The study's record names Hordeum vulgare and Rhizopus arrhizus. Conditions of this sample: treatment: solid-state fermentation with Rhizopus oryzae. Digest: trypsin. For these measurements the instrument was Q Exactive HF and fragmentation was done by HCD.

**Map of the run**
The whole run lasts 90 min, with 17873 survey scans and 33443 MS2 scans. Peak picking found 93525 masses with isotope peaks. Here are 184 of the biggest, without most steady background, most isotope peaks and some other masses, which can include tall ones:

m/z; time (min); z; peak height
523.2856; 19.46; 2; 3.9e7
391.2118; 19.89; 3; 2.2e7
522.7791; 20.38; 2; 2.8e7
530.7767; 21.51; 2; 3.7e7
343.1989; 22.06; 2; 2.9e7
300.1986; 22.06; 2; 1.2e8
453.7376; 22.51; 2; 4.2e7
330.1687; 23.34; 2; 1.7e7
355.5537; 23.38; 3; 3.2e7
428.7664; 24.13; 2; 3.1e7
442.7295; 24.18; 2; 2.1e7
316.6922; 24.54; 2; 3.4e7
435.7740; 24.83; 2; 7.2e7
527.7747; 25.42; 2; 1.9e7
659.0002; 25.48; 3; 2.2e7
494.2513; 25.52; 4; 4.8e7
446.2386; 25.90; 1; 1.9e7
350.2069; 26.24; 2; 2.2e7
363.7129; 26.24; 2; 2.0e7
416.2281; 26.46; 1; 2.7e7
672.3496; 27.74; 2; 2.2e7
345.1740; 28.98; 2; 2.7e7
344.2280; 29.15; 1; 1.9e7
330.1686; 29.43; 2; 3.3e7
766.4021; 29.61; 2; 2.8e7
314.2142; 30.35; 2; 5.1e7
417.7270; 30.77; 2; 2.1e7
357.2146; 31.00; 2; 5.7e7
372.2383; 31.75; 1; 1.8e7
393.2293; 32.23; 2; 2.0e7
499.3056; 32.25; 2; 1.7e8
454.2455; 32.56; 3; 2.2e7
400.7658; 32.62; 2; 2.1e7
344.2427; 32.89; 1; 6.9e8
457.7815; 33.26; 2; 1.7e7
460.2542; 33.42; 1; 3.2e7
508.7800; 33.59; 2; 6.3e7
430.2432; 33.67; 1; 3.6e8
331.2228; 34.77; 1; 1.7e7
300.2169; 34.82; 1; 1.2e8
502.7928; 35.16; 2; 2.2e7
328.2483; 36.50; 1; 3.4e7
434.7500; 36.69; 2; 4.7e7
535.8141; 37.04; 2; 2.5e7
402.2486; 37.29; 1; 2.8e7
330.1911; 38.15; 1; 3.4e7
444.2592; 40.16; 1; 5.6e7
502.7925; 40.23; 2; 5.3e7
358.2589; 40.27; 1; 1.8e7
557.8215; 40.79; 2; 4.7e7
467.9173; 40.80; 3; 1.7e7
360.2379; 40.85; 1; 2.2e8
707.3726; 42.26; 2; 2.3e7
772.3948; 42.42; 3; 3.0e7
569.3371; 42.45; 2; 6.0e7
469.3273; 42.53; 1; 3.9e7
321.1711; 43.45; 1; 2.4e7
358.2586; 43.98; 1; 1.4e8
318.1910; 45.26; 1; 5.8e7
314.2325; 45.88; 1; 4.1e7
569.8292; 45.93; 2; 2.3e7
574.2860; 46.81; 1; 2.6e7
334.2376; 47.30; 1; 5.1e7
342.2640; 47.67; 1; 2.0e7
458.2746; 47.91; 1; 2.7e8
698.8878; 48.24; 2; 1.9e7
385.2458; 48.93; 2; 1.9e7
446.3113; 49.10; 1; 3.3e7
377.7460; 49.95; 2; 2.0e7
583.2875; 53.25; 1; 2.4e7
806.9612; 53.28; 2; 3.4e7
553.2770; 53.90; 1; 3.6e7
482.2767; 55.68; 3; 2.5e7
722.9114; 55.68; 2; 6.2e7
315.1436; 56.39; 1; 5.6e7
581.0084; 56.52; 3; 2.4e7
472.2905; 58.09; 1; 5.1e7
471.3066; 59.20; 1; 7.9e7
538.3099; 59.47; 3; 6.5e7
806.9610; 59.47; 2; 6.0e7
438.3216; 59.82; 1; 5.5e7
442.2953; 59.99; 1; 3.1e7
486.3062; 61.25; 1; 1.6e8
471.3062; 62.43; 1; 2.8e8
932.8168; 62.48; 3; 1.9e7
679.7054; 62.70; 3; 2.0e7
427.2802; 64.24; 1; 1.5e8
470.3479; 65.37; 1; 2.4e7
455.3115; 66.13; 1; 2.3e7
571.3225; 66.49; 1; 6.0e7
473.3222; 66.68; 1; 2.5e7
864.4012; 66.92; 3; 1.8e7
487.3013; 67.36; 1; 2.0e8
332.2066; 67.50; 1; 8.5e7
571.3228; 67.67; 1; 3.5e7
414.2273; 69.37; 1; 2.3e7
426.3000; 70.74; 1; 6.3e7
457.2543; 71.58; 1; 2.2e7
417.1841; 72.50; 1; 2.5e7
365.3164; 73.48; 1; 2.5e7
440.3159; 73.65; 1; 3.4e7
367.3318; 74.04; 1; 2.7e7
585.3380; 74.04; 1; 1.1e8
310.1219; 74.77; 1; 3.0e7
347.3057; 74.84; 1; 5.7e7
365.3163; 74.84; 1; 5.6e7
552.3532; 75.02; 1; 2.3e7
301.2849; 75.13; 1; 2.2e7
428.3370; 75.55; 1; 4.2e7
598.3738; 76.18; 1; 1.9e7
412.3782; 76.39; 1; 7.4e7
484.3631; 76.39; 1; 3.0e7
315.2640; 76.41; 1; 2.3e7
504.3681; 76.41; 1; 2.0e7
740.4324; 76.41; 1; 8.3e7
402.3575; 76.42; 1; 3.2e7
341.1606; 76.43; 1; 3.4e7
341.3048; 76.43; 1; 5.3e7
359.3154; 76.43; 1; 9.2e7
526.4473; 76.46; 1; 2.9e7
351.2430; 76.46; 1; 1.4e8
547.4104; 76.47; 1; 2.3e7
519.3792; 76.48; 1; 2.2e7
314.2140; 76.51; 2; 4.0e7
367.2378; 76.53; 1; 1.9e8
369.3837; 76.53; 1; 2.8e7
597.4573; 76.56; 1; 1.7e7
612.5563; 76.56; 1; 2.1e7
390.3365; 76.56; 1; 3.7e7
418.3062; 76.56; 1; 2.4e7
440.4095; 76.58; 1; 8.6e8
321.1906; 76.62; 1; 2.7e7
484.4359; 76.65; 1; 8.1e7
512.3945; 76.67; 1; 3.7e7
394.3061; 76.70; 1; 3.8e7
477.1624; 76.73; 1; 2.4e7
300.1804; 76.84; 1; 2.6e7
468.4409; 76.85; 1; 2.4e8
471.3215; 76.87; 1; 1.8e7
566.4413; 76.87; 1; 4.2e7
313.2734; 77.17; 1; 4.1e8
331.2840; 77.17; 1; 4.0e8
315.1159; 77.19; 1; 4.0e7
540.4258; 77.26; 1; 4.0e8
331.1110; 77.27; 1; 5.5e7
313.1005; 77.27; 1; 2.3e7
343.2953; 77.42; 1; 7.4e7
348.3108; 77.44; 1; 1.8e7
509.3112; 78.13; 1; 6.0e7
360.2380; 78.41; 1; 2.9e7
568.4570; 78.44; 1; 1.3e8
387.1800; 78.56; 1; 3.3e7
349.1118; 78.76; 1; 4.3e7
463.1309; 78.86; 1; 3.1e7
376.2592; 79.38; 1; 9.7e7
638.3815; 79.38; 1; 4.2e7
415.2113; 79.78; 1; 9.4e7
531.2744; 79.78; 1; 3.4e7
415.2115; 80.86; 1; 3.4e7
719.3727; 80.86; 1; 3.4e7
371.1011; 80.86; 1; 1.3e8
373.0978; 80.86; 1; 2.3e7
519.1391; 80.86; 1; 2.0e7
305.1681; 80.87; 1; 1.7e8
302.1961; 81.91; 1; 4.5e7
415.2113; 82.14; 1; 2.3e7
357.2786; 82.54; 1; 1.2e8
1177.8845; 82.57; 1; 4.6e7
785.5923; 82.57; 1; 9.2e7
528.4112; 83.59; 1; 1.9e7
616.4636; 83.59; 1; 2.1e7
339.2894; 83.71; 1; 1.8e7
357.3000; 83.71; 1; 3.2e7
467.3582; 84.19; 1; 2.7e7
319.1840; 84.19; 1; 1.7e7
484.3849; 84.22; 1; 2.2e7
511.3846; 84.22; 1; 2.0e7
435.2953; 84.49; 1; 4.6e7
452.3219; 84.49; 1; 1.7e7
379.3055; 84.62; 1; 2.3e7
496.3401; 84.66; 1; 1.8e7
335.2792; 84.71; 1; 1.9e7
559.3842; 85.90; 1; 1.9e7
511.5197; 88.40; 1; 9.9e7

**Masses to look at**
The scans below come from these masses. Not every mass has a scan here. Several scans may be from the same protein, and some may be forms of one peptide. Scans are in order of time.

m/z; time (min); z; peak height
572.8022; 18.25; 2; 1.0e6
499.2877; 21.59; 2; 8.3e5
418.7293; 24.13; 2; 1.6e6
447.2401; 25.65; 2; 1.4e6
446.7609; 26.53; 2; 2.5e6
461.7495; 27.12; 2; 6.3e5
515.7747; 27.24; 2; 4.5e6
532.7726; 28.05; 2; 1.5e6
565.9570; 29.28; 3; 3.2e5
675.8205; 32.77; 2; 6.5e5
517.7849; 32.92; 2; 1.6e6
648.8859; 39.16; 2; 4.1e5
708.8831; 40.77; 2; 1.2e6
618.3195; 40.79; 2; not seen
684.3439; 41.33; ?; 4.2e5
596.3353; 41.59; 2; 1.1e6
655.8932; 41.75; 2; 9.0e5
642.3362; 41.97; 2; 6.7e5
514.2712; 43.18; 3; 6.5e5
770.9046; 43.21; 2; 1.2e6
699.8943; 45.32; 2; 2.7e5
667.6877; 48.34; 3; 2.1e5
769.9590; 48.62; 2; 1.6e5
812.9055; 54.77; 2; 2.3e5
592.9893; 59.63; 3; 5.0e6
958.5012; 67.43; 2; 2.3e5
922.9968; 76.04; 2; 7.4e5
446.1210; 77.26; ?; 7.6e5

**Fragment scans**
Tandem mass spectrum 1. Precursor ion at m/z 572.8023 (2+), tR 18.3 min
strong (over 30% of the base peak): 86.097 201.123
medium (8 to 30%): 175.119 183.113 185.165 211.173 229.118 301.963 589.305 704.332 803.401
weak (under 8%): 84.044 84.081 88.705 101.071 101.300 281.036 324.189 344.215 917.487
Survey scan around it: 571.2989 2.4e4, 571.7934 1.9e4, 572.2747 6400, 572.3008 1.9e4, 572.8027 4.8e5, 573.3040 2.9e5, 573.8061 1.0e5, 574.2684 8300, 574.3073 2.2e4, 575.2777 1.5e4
Annotation: 175.12 y1 | 589.31 y5 | 704.33 y6 | 803.40 y7 | 229.12 b2 | 324.19 b3-H2O | 201.12 a2 | 84.04 immonium E-H2O | 86.10 immonium L/I | 101.07 immonium Q
Hits:
1) EVIVDQTGQR (confident, 99%)
From: Predicted protein (LOC123453039, F2DY31, Hordeum vulgare)

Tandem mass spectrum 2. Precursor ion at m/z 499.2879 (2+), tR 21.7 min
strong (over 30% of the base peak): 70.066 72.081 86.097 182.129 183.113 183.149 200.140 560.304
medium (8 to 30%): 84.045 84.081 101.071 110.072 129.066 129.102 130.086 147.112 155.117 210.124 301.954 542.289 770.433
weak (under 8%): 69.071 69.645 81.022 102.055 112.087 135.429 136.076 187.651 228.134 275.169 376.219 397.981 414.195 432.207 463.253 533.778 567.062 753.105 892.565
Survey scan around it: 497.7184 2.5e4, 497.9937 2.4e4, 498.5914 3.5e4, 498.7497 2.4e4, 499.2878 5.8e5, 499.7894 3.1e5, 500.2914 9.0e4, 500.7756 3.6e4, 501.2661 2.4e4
Annotation: 147.11 y1 | 275.17 y2 | 376.22 y3 | 463.25 y4 | 560.30 y5 | 770.43 y7 | 228.13 b2 | 129.10 y1-H2O | 130.09 y1-NH3 | 542.29 y5-H2O | 210.12 b2-H2O | 101.07 a1 | 200.14 a2 | 414.20 int(PSTQ) | 70.07 immonium P | 72.08 immonium V | 84.05 immonium Q-NH3 | 84.08 immonium K-NH3 | 86.10 immonium L/I
Hits:
1) QVPIPSTQK (fairly confident, 95%)
From: Ser-Thr-rich glycosyl-phosphatidyl-inositol-anchored membrane family-domain-containing protein (G6F51_003184, A0A9P7CDV0, Rhizopus oryzae)

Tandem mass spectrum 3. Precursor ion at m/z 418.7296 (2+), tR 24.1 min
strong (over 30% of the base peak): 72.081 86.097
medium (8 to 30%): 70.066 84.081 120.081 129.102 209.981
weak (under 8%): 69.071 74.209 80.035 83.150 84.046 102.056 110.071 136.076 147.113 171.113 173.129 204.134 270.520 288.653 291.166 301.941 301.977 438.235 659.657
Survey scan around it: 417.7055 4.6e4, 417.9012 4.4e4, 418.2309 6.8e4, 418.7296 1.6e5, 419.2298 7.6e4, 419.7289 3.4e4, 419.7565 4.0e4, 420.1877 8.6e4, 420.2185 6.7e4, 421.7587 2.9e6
Annotation: 147.11 y1 | 204.13 y2 | 291.17 y3 | 438.24 y4 | 171.11 b2 | 129.10 y1-H2O | 72.08 immonium V | 84.05 immonium E-H2O | 84.08 immonium K-NH3 | 86.10 immonium L/I | 102.06 immonium E | 120.08 immonium F
Hits:
1) IGVEFSGK (fairly confident, 85%)
From: Ricin B lectin domain-containing protein (G6F51_000705, A0A9P6YNR1, Rhizopus oryzae)

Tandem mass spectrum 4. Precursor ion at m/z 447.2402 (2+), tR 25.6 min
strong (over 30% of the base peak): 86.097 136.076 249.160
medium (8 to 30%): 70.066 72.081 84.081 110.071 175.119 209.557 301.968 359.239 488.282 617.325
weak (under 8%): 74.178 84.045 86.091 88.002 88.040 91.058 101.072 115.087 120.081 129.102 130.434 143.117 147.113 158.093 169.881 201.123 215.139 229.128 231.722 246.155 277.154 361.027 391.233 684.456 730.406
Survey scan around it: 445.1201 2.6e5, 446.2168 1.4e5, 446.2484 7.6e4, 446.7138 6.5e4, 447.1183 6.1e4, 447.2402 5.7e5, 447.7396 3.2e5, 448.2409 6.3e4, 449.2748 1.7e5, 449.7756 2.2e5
Annotation: 175.12 y1 | 246.16 y2 | 359.24 y3 | 488.28 y4 | 617.33 y5 | 730.41 y6 | 277.15 b2 | 158.09 y1-NH3 | 229.13 y2-NH3 | 249.16 a2 | 84.05 immonium E-H2O | 86.10 immonium L/I | 136.08 immonium Y
Hits:
1) YLEELAR (confident, 98%)
From: Ribosomal protein L15 (G6F64_009598, A0A9P7BP64, Rhizopus oryzae)

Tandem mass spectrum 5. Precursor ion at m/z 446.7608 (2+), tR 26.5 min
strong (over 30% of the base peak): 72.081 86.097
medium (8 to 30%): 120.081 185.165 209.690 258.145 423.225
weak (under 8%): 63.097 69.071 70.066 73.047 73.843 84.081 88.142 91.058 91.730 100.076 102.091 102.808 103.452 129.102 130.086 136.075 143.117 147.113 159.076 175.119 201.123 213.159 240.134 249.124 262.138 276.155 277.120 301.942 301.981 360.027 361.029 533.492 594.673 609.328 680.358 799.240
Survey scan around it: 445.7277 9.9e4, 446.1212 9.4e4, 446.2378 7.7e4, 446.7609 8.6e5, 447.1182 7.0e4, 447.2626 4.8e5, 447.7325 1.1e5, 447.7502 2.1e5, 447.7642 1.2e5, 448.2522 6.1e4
Annotation: 147.11 y1 | 276.16 y2 | 423.23 y3 | 609.33 y5 | 680.36 y6 | 213.16 b2 | 129.10 y1-H2O | 130.09 y1-NH3 | 258.15 y2-H2O | 185.17 a2 | 159.08 int(AS) | 249.12 int(FE-CO) | 277.12 int(FE) | 72.08 immonium V | 84.08 immonium K-NH3 | 86.10 immonium L/I | 120.08 immonium F
Hits:
1) IVASVFEK (fairly confident, 95%)
From: aldehyde dehydrogenase (NAD(+)) (LOC123397407, F2CXB2, Hordeum vulgare)

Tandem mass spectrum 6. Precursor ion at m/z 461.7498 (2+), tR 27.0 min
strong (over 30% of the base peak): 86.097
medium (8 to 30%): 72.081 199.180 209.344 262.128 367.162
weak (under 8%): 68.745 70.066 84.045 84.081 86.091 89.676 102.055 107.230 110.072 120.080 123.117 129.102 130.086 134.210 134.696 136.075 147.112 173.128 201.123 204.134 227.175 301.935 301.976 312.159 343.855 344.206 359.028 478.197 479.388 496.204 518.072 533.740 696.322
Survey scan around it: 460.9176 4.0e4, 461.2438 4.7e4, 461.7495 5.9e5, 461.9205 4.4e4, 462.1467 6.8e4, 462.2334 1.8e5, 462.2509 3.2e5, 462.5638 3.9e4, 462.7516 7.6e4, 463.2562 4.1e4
Annotation: 147.11 y1 | 204.13 y2 | 367.16 y3 | 496.20 y4 | 696.32 y6 | 227.18 b2 | 129.10 y1-H2O | 130.09 y1-NH3 | 478.20 y4-H2O | 199.18 a2 | 173.13 int(LS-CO) | 201.12 int(LS) | 84.05 immonium E-H2O | 84.08 immonium K-NH3 | 86.10 immonium L/I | 102.06 immonium E
Hits:
1) LLSLEM[Dioxidation]GK (fairly confident, 90%)
From: aldehyde dehydrogenase (NAD(+)) (LOC123397407, F2CXB2, Hordeum vulgare)

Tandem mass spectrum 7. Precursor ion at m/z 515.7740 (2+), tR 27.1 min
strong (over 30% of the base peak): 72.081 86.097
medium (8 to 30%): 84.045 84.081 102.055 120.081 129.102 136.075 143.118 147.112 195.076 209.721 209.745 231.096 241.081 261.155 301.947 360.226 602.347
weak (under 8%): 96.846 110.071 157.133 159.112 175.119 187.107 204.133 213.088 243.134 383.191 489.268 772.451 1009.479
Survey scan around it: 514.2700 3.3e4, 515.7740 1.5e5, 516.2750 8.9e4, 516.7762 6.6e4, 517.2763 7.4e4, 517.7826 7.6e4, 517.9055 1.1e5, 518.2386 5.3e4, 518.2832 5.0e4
Annotation: 147.11 y1 | 204.13 y2 | 261.16 y3 | 360.23 y4 | 489.27 y5 | 602.35 y6 | 772.45 y8 | 129.10 y1-H2O | 187.11 y2-NH3 | 241.08 b2-H2O | 102.06 a1 | 231.10 a2 | 243.13 int(LE) | 72.08 immonium V | 84.05 immonium E-H2O | 84.08 immonium K-NH3 | 86.10 immonium L/I
Hits:
1) EEGILEVGGK (confident, 99%)
From: Amidohydrolase-related domain-containing protein (G6F51_003684, A0A9P6YH61, Rhizopus oryzae)

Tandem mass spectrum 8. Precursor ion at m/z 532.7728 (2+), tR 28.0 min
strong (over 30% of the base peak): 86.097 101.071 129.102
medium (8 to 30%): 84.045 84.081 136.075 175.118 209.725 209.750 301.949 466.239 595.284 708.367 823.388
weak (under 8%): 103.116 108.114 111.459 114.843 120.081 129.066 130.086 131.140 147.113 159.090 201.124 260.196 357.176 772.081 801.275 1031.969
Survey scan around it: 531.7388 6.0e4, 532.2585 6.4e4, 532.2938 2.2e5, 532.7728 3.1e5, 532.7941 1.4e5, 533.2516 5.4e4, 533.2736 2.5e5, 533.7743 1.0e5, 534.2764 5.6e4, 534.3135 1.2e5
Annotation: 175.12 y1 | 466.24 y3 | 595.28 y4 | 708.37 y5 | 823.39 y6 | 129.07 b2 | 357.18 b4 | 101.07 a2 | 84.05 immonium E-H2O | 86.10 immonium L/I | 136.08 immonium Y
Hits:
1) GALDLEYQR (fairly confident, 95%)
From: Ricin B lectin domain-containing protein (G6F51_000705, A0A9P6YNR1, Rhizopus oryzae)

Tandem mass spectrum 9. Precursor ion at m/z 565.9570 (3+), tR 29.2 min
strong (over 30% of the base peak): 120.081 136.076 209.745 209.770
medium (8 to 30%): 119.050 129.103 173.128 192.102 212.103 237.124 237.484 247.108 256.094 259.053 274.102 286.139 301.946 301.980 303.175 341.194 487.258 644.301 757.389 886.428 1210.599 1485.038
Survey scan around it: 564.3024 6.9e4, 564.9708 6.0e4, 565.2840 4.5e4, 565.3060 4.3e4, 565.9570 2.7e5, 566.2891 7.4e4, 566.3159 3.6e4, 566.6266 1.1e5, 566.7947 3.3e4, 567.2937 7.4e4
Annotation: 341.19 y3 | 644.30 y6 | 757.39 y7 | 886.43 y8 | 1210.60 y11 | 286.14 b3 | 129.10 y1-H2O
Hits:
1) IGDTVPNLELDSTHGK (fairly confident, 90%)
From: 1-Cys peroxiredoxin PER1 (PER1, P52572, Hordeum vulgare)

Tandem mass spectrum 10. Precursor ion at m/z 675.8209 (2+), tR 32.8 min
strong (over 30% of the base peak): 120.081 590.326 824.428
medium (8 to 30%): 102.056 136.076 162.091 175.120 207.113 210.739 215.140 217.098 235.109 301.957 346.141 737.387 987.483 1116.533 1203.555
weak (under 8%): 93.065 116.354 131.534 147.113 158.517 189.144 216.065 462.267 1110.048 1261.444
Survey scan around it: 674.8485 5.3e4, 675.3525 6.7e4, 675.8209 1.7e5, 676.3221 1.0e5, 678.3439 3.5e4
Annotation: 175.12 y1 | 462.27 y4 | 590.33 y6 | 737.39 y7 | 824.43 y8 | 987.48 y9 | 1116.53 y10 | 1203.56 y11 | 235.11 b2 | 217.10 b2-H2O | 346.14 b3-H2O | 207.11 a2 | 102.06 immonium E | 120.08 immonium F | 136.08 immonium Y
Hits:
1) FSEYSFGATVSR (confident, 99%)
From: Ricin B lectin domain-containing protein (G6F51_000705, A0A9P6YNR1, Rhizopus oryzae)

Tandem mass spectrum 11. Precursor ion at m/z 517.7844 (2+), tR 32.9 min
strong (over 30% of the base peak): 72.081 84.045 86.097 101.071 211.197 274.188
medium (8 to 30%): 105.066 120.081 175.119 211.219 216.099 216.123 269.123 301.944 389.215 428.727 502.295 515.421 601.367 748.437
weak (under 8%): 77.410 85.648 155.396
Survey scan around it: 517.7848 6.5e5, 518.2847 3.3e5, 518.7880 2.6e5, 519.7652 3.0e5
Annotation: 175.12 y1 | 274.19 y2 | 389.22 y3 | 502.30 y4 | 601.37 y5 | 748.44 y6 | 269.12 b3-H2O | 216.10 int(SQ) | 72.08 immonium V | 84.05 immonium Q-NH3 | 86.10 immonium L/I | 101.07 immonium Q | 120.08 immonium F
Hits:
1) ASQFVLDVR (confident, 98%)
From: Ricin B lectin domain-containing protein (G6F51_000705, A0A9P6YNR1, Rhizopus oryzae)

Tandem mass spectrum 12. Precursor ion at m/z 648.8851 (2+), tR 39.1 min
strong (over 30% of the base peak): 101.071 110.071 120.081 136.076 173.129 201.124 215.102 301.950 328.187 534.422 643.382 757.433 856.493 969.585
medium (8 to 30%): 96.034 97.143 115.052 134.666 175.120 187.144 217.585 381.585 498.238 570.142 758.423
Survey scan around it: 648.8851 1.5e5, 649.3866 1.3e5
Annotation: 175.12 y1 | 643.38 y6 | 757.43 y7 | 856.49 y8 | 969.59 y9 | 215.10 b2 | 328.19 b3
Hits:
1) VDIIVNNAGILR (confident, 99%)
From: Protoheme IX farnesyltransferase, mitochondrial (G6F51_002438, A0A9P6YK01, Rhizopus oryzae)

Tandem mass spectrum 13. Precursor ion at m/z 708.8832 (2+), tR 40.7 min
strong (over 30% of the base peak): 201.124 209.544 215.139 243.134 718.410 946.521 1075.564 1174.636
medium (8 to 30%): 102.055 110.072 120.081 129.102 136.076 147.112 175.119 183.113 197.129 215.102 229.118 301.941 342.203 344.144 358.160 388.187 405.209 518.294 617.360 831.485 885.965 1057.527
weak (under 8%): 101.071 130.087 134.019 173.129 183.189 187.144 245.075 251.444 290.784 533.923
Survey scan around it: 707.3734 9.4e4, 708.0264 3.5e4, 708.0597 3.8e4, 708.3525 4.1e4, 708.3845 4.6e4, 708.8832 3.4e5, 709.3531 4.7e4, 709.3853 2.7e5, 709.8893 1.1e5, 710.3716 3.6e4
Annotation: 175.12 y1 | 405.21 y3 | 518.29 y4 | 617.36 y5 | 718.41 y6 | 831.49 y7 | 946.52 y8 | 1075.56 y9 | 1174.64 y10 | 243.13 b2 | 342.20 b3 | 388.19 y3-NH3 | 215.14 a2 | 173.13 int(TV-CO) | 183.11 int(TV-H2O) | 201.12 int(TV) | 229.12 int(EV) | 245.08 int(ED) | 344.14 int(VED) | 358.16 int(EVE) | 102.06 immonium E
Hits:
1) IEVEDITVITER (confident, 99%)
From: Ricin B lectin domain-containing protein (G6F51_000705, A0A9P6YNR1, Rhizopus oryzae)

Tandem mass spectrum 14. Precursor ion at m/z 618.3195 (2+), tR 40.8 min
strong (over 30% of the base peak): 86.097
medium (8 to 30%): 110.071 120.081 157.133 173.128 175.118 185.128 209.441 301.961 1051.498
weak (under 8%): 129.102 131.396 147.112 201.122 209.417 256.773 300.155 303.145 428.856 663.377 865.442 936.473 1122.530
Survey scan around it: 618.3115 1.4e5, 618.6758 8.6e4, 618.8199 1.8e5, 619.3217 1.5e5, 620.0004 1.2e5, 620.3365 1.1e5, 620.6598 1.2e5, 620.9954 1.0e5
Annotation: 175.12 y1 | 663.38 y5 | 865.44 y7 | 936.47 y8 | 1051.50 y9 | 1122.53 y10 | 185.13 b2 | 300.16 b3 | 157.13 a2 | 86.10 immonium L/I | 120.08 immonium F
Hits:
1) IADASDLFLDR (confident, 99%)
From: GMP synthase [glutamine-hydrolyzing] (G6F51_000671, A0A9P7CHI4, Rhizopus oryzae)

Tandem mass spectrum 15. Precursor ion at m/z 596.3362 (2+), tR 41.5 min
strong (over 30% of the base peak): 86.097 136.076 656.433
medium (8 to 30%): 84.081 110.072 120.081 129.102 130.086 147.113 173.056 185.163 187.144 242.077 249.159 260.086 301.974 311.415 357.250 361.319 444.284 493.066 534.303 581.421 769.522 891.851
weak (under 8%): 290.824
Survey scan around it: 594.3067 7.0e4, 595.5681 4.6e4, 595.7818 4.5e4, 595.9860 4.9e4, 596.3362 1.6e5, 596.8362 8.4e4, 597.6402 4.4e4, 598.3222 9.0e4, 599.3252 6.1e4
Annotation: 147.11 y1 | 357.25 y3 | 444.28 y4 | 656.43 y6 | 769.52 y7 | 173.06 b2 | 260.09 b3 | 129.10 y1-H2O | 130.09 y1-NH3 | 242.08 b3-H2O | 84.08 immonium K-NH3 | 86.10 immonium L/I | 136.08 immonium Y
Hits:
1) DGSYIVLSPIK (confident, 99%)
From: Ricin B lectin domain-containing protein (G6F51_000705, A0A9P6YNR1, Rhizopus oryzae)

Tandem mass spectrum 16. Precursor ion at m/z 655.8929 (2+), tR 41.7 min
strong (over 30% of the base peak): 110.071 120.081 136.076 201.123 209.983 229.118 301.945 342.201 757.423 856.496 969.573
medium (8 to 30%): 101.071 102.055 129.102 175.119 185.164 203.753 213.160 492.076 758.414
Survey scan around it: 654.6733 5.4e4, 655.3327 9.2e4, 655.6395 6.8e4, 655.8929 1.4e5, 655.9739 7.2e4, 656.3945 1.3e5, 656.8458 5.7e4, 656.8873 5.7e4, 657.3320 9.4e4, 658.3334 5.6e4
Annotation: 175.12 y1 | 757.42 y7 | 856.50 y8 | 969.57 y9 | 229.12 b2 | 342.20 b3 | 201.12 a2 | 185.16 int(IV-CO) | 213.16 int(IV)
Hits:
1) IDIIVNNAGILR (fairly confident, 90%)
From: Protoheme IX farnesyltransferase, mitochondrial (G6F51_002438, A0A9P6YK01, Rhizopus oryzae)

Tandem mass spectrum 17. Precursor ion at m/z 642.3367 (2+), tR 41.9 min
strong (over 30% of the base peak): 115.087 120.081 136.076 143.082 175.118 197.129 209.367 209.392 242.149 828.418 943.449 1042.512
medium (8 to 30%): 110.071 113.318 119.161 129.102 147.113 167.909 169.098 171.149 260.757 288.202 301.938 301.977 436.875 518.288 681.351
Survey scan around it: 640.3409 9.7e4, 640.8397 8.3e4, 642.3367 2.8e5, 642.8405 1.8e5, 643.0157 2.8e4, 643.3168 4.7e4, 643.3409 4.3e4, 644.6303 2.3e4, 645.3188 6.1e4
Annotation: 175.12 y1 | 288.20 y2 | 518.29 y4 | 681.35 y5 | 828.42 y6 | 943.45 y7 | 1042.51 y8 | 143.08 b2 | 242.15 b3 | 115.09 a2 | 120.08 immonium F | 136.08 immonium Y
Hits:
1) AAVVDFYETLR (confident, 99%)
From: 11-beta-hydroxysteroid dehydrogenase-like 5 (LOC123399489, A0A8I6YMP0, Hordeum vulgare)

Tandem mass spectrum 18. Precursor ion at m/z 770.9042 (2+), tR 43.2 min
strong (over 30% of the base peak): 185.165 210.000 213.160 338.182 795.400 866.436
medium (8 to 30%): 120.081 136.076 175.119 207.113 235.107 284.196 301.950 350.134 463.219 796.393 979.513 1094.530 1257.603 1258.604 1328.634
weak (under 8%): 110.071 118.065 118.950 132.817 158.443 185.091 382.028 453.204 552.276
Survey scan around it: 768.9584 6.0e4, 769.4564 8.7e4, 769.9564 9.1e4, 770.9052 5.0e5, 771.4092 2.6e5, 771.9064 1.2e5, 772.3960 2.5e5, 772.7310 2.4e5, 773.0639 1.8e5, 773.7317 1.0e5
Annotation: 175.12 y1 | 338.18 y2 | 453.20 y3 | 552.28 y4 | 795.40 y7 | 866.44 y8 | 979.51 y9 | 1094.53 y10 | 1257.60 y11 | 1328.63 y12 | 213.16 b2 | 284.20 b3 | 185.17 a2 | 207.11 int(AY-CO) | 235.11 int(AY) | 350.13 int(AYD) | 463.22 int(IAYD) | 136.08 immonium Y | 1258.60 y11 isotope
Hits:
1) VIAYDLAGSVVDYR (confident, 99%)
From: Ricin B lectin domain-containing protein (G6F51_000705, A0A9P6YNR1, Rhizopus oryzae)

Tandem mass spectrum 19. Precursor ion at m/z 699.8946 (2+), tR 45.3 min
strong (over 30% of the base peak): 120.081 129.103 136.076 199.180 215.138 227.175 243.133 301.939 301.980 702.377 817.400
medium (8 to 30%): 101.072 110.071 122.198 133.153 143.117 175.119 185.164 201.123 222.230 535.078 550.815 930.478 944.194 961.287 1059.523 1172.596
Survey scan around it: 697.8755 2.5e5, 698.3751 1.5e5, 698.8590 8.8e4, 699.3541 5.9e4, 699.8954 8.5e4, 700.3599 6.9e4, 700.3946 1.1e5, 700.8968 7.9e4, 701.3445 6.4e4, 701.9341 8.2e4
Annotation: 175.12 y1 | 702.38 y6 | 817.40 y7 | 930.48 y8 | 1059.52 y9 | 1172.60 y10 | 227.18 b2 | 199.18 a2
Hits:
1) LILELN[Deamidated]GEEIVR (confident, 99%)
From: NADH-quinone oxidoreductase subunit D domain-containing protein (G6F64_002596, A0A9P6XG78, Rhizopus oryzae)

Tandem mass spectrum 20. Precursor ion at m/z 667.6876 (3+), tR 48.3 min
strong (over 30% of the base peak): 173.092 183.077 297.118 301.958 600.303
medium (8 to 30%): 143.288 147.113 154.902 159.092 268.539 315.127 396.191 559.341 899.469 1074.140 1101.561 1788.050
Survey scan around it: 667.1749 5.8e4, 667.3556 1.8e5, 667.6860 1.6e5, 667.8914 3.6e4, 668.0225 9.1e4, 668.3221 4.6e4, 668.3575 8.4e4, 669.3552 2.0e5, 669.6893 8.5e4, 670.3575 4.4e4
Annotation: 147.11 y1 | 600.30 y5 | 315.13 b3 | 899.47 b9 | 1101.56 b11 | 183.08 b2-H2O | 297.12 b3-H2O | 396.19 b4-H2O | 173.09 a2 | 159.09 immonium W
Hits:
1) EANVALSTITTWIHTSQK isolated at M+1 (fairly confident, 90%)
From: Ricin B lectin domain-containing protein (G6F51_000705, A0A9P6YNR1, Rhizopus oryzae)

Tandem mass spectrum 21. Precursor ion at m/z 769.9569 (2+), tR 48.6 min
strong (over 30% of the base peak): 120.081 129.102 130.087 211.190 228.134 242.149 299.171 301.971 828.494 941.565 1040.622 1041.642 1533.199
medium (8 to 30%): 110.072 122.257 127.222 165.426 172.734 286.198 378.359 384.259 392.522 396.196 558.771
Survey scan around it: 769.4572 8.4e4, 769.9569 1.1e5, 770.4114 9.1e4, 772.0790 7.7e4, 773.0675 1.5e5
Annotation: 828.49 y8 | 941.57 y9 | 242.15 b3
Hits:
1) ALGAGQVLVVAADVVR isolated at M+1 (tentative, 60%)
From: 11-beta-hydroxysteroid dehydrogenase-like 5 (LOC123399489, A0A8I6YMP0, Hordeum vulgare), if the peptide is right

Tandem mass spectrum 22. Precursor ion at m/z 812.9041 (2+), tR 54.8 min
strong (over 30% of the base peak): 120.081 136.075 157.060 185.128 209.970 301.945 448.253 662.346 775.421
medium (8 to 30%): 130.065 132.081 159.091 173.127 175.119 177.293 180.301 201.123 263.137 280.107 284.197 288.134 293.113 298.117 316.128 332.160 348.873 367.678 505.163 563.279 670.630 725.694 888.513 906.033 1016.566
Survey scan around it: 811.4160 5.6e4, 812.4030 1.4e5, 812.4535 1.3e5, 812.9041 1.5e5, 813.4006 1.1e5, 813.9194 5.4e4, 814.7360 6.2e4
Annotation: 175.12 y1 | 448.25 y4 | 563.28 y5 | 662.35 y6 | 775.42 y7 | 888.51 y8 | 1016.57 y9 | 316.13 b2 | 332.16 y3-NH3 | 298.12 b2-H2O | 288.13 a2 | 293.11 int(YE) | 136.08 immonium Y | 159.09 immonium W
Hits:
1) EWYEQLIVDVSSR isolated at M+1 (confident, 99%)
From: Ricin B lectin domain-containing protein (G6F51_000705, A0A9P6YNR1, Rhizopus oryzae)

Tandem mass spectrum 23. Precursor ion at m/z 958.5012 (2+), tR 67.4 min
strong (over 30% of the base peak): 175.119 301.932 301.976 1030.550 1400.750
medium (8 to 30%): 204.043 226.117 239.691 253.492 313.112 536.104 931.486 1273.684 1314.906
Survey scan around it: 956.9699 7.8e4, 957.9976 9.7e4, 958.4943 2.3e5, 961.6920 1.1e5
Annotation: 175.12 y1 | 931.49 y7 | 1030.55 y8 | 1400.75 y11 | 313.11 b4-H2O
Hits:
1) GDSAAIQELVNIIEWTR isolated at M+1 (fairly confident, 90%)
From: Ricin B lectin domain-containing protein (G6F51_000705, A0A9P6YNR1, Rhizopus oryzae)

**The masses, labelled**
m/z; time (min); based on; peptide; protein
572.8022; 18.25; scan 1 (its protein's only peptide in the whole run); EVIVDQTGQR; Predicted protein (F2DY31) (rests on one peptide)
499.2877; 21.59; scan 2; QVPIPSTQK; Ser-Thr-rich glycosyl-phosphatidyl-inositol-anchored membrane family-domain-containing protein (A0A9P7CDV0)
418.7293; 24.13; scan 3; IGVEFSGK; Ricin B lectin domain-containing protein (A0A9P6YNR1)
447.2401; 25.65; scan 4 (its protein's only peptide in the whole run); YLEELAR; Ribosomal protein L15 (A0A9P7BP64) (rests on one peptide)
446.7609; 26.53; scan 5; IVASVFEK; aldehyde dehydrogenase (NAD(+)) (F2CXB2)
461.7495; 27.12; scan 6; LLSLEM[Dioxidation]GK; aldehyde dehydrogenase (NAD(+)) (F2CXB2)
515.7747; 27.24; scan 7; EEGILEVGGK; Amidohydrolase-related domain-containing protein (A0A9P6YH61)
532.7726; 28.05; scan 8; GALDLEYQR; Ricin B lectin domain-containing protein (A0A9P6YNR1)
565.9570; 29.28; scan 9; IGDTVPNLELDSTHGK; PER1
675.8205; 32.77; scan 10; FSEYSFGATVSR; Ricin B lectin domain-containing protein (A0A9P6YNR1)
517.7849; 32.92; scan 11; ASQFVLDVR; Ricin B lectin domain-containing protein (A0A9P6YNR1)
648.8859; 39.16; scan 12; VDIIVNNAGILR; Protoheme IX farnesyltransferase, mitochondrial (A0A9P6YK01)
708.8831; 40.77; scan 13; IEVEDITVITER; Ricin B lectin domain-containing protein (A0A9P6YNR1)
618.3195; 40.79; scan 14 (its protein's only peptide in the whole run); IADASDLFLDR; GMP synthase [glutamine-hydrolyzing] (A0A9P7CHI4) (rests on one peptide)
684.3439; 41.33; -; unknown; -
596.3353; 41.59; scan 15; DGSYIVLSPIK; Ricin B lectin domain-containing protein (A0A9P6YNR1)
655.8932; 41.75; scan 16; IDIIVNNAGILR; Protoheme IX farnesyltransferase, mitochondrial (A0A9P6YK01)
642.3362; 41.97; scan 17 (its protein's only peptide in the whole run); AAVVDFYETLR; 11-beta-hydroxysteroid dehydrogenase-like 5 (A0A8I6YMP0) (rests on one peptide)
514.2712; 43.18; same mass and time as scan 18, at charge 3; VIAYDLAGSVVDYR; Ricin B lectin domain-containing protein (A0A9P6YNR1)
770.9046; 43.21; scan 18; VIAYDLAGSVVDYR; Ricin B lectin domain-containing protein (A0A9P6YNR1)
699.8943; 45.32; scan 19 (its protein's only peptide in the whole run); LILELN[Deamidated]GEEIVR; NADH-quinone oxidoreductase subunit D domain-containing protein (A0A9P6XG78) (rests on one peptide)
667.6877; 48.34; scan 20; EANVALSTITTWIHTSQK isolated at M+1; Ricin B lectin domain-containing protein (A0A9P6YNR1)
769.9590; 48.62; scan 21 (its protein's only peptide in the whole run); ALGAGQVLVVAADVVR isolated at M+1 (uncertain); 11-beta-hydroxysteroid dehydrogenase-like 5 (A0A8I6YMP0), if the peptide is right (rests on one peptide)
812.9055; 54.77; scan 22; EWYEQLIVDVSSR isolated at M+1; Ricin B lectin domain-containing protein (A0A9P6YNR1)
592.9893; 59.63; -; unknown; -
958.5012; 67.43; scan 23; GDSAAIQELVNIIEWTR isolated at M+1; Ricin B lectin domain-containing protein (A0A9P6YNR1)
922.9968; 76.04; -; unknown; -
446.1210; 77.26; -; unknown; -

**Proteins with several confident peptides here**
- Scans 3, 8, 10, 11, 13, 15, 18, 20, 22 and 23: 10 peptides of Ricin B lectin domain-containing protein (G6F51_000705, A0A9P6YNR1, Rhizopus oryzae). These scans cover residues 417-425, 1010-1018, 1451-1461, 1778-1795, 2536-2547, 3747-3754, 3889-3905, 4079-4091, 5614-5625 and 5675-5688 of its 5940 residues.
- Scans 5 and 6: 2 peptides of aldehyde dehydrogenase (NAD(+)) (LOC123397407, F2CXB2, Hordeum vulgare). These scans cover residues 102-109 and 204-211 of its 509 residues.
- Scans 12 and 16: 2 peptides of Protoheme IX farnesyltransferase, mitochondrial (G6F51_002438, A0A9P6YK01, Rhizopus oryzae). These scans cover residues 93-104 and 400-411 of its 1264 residues.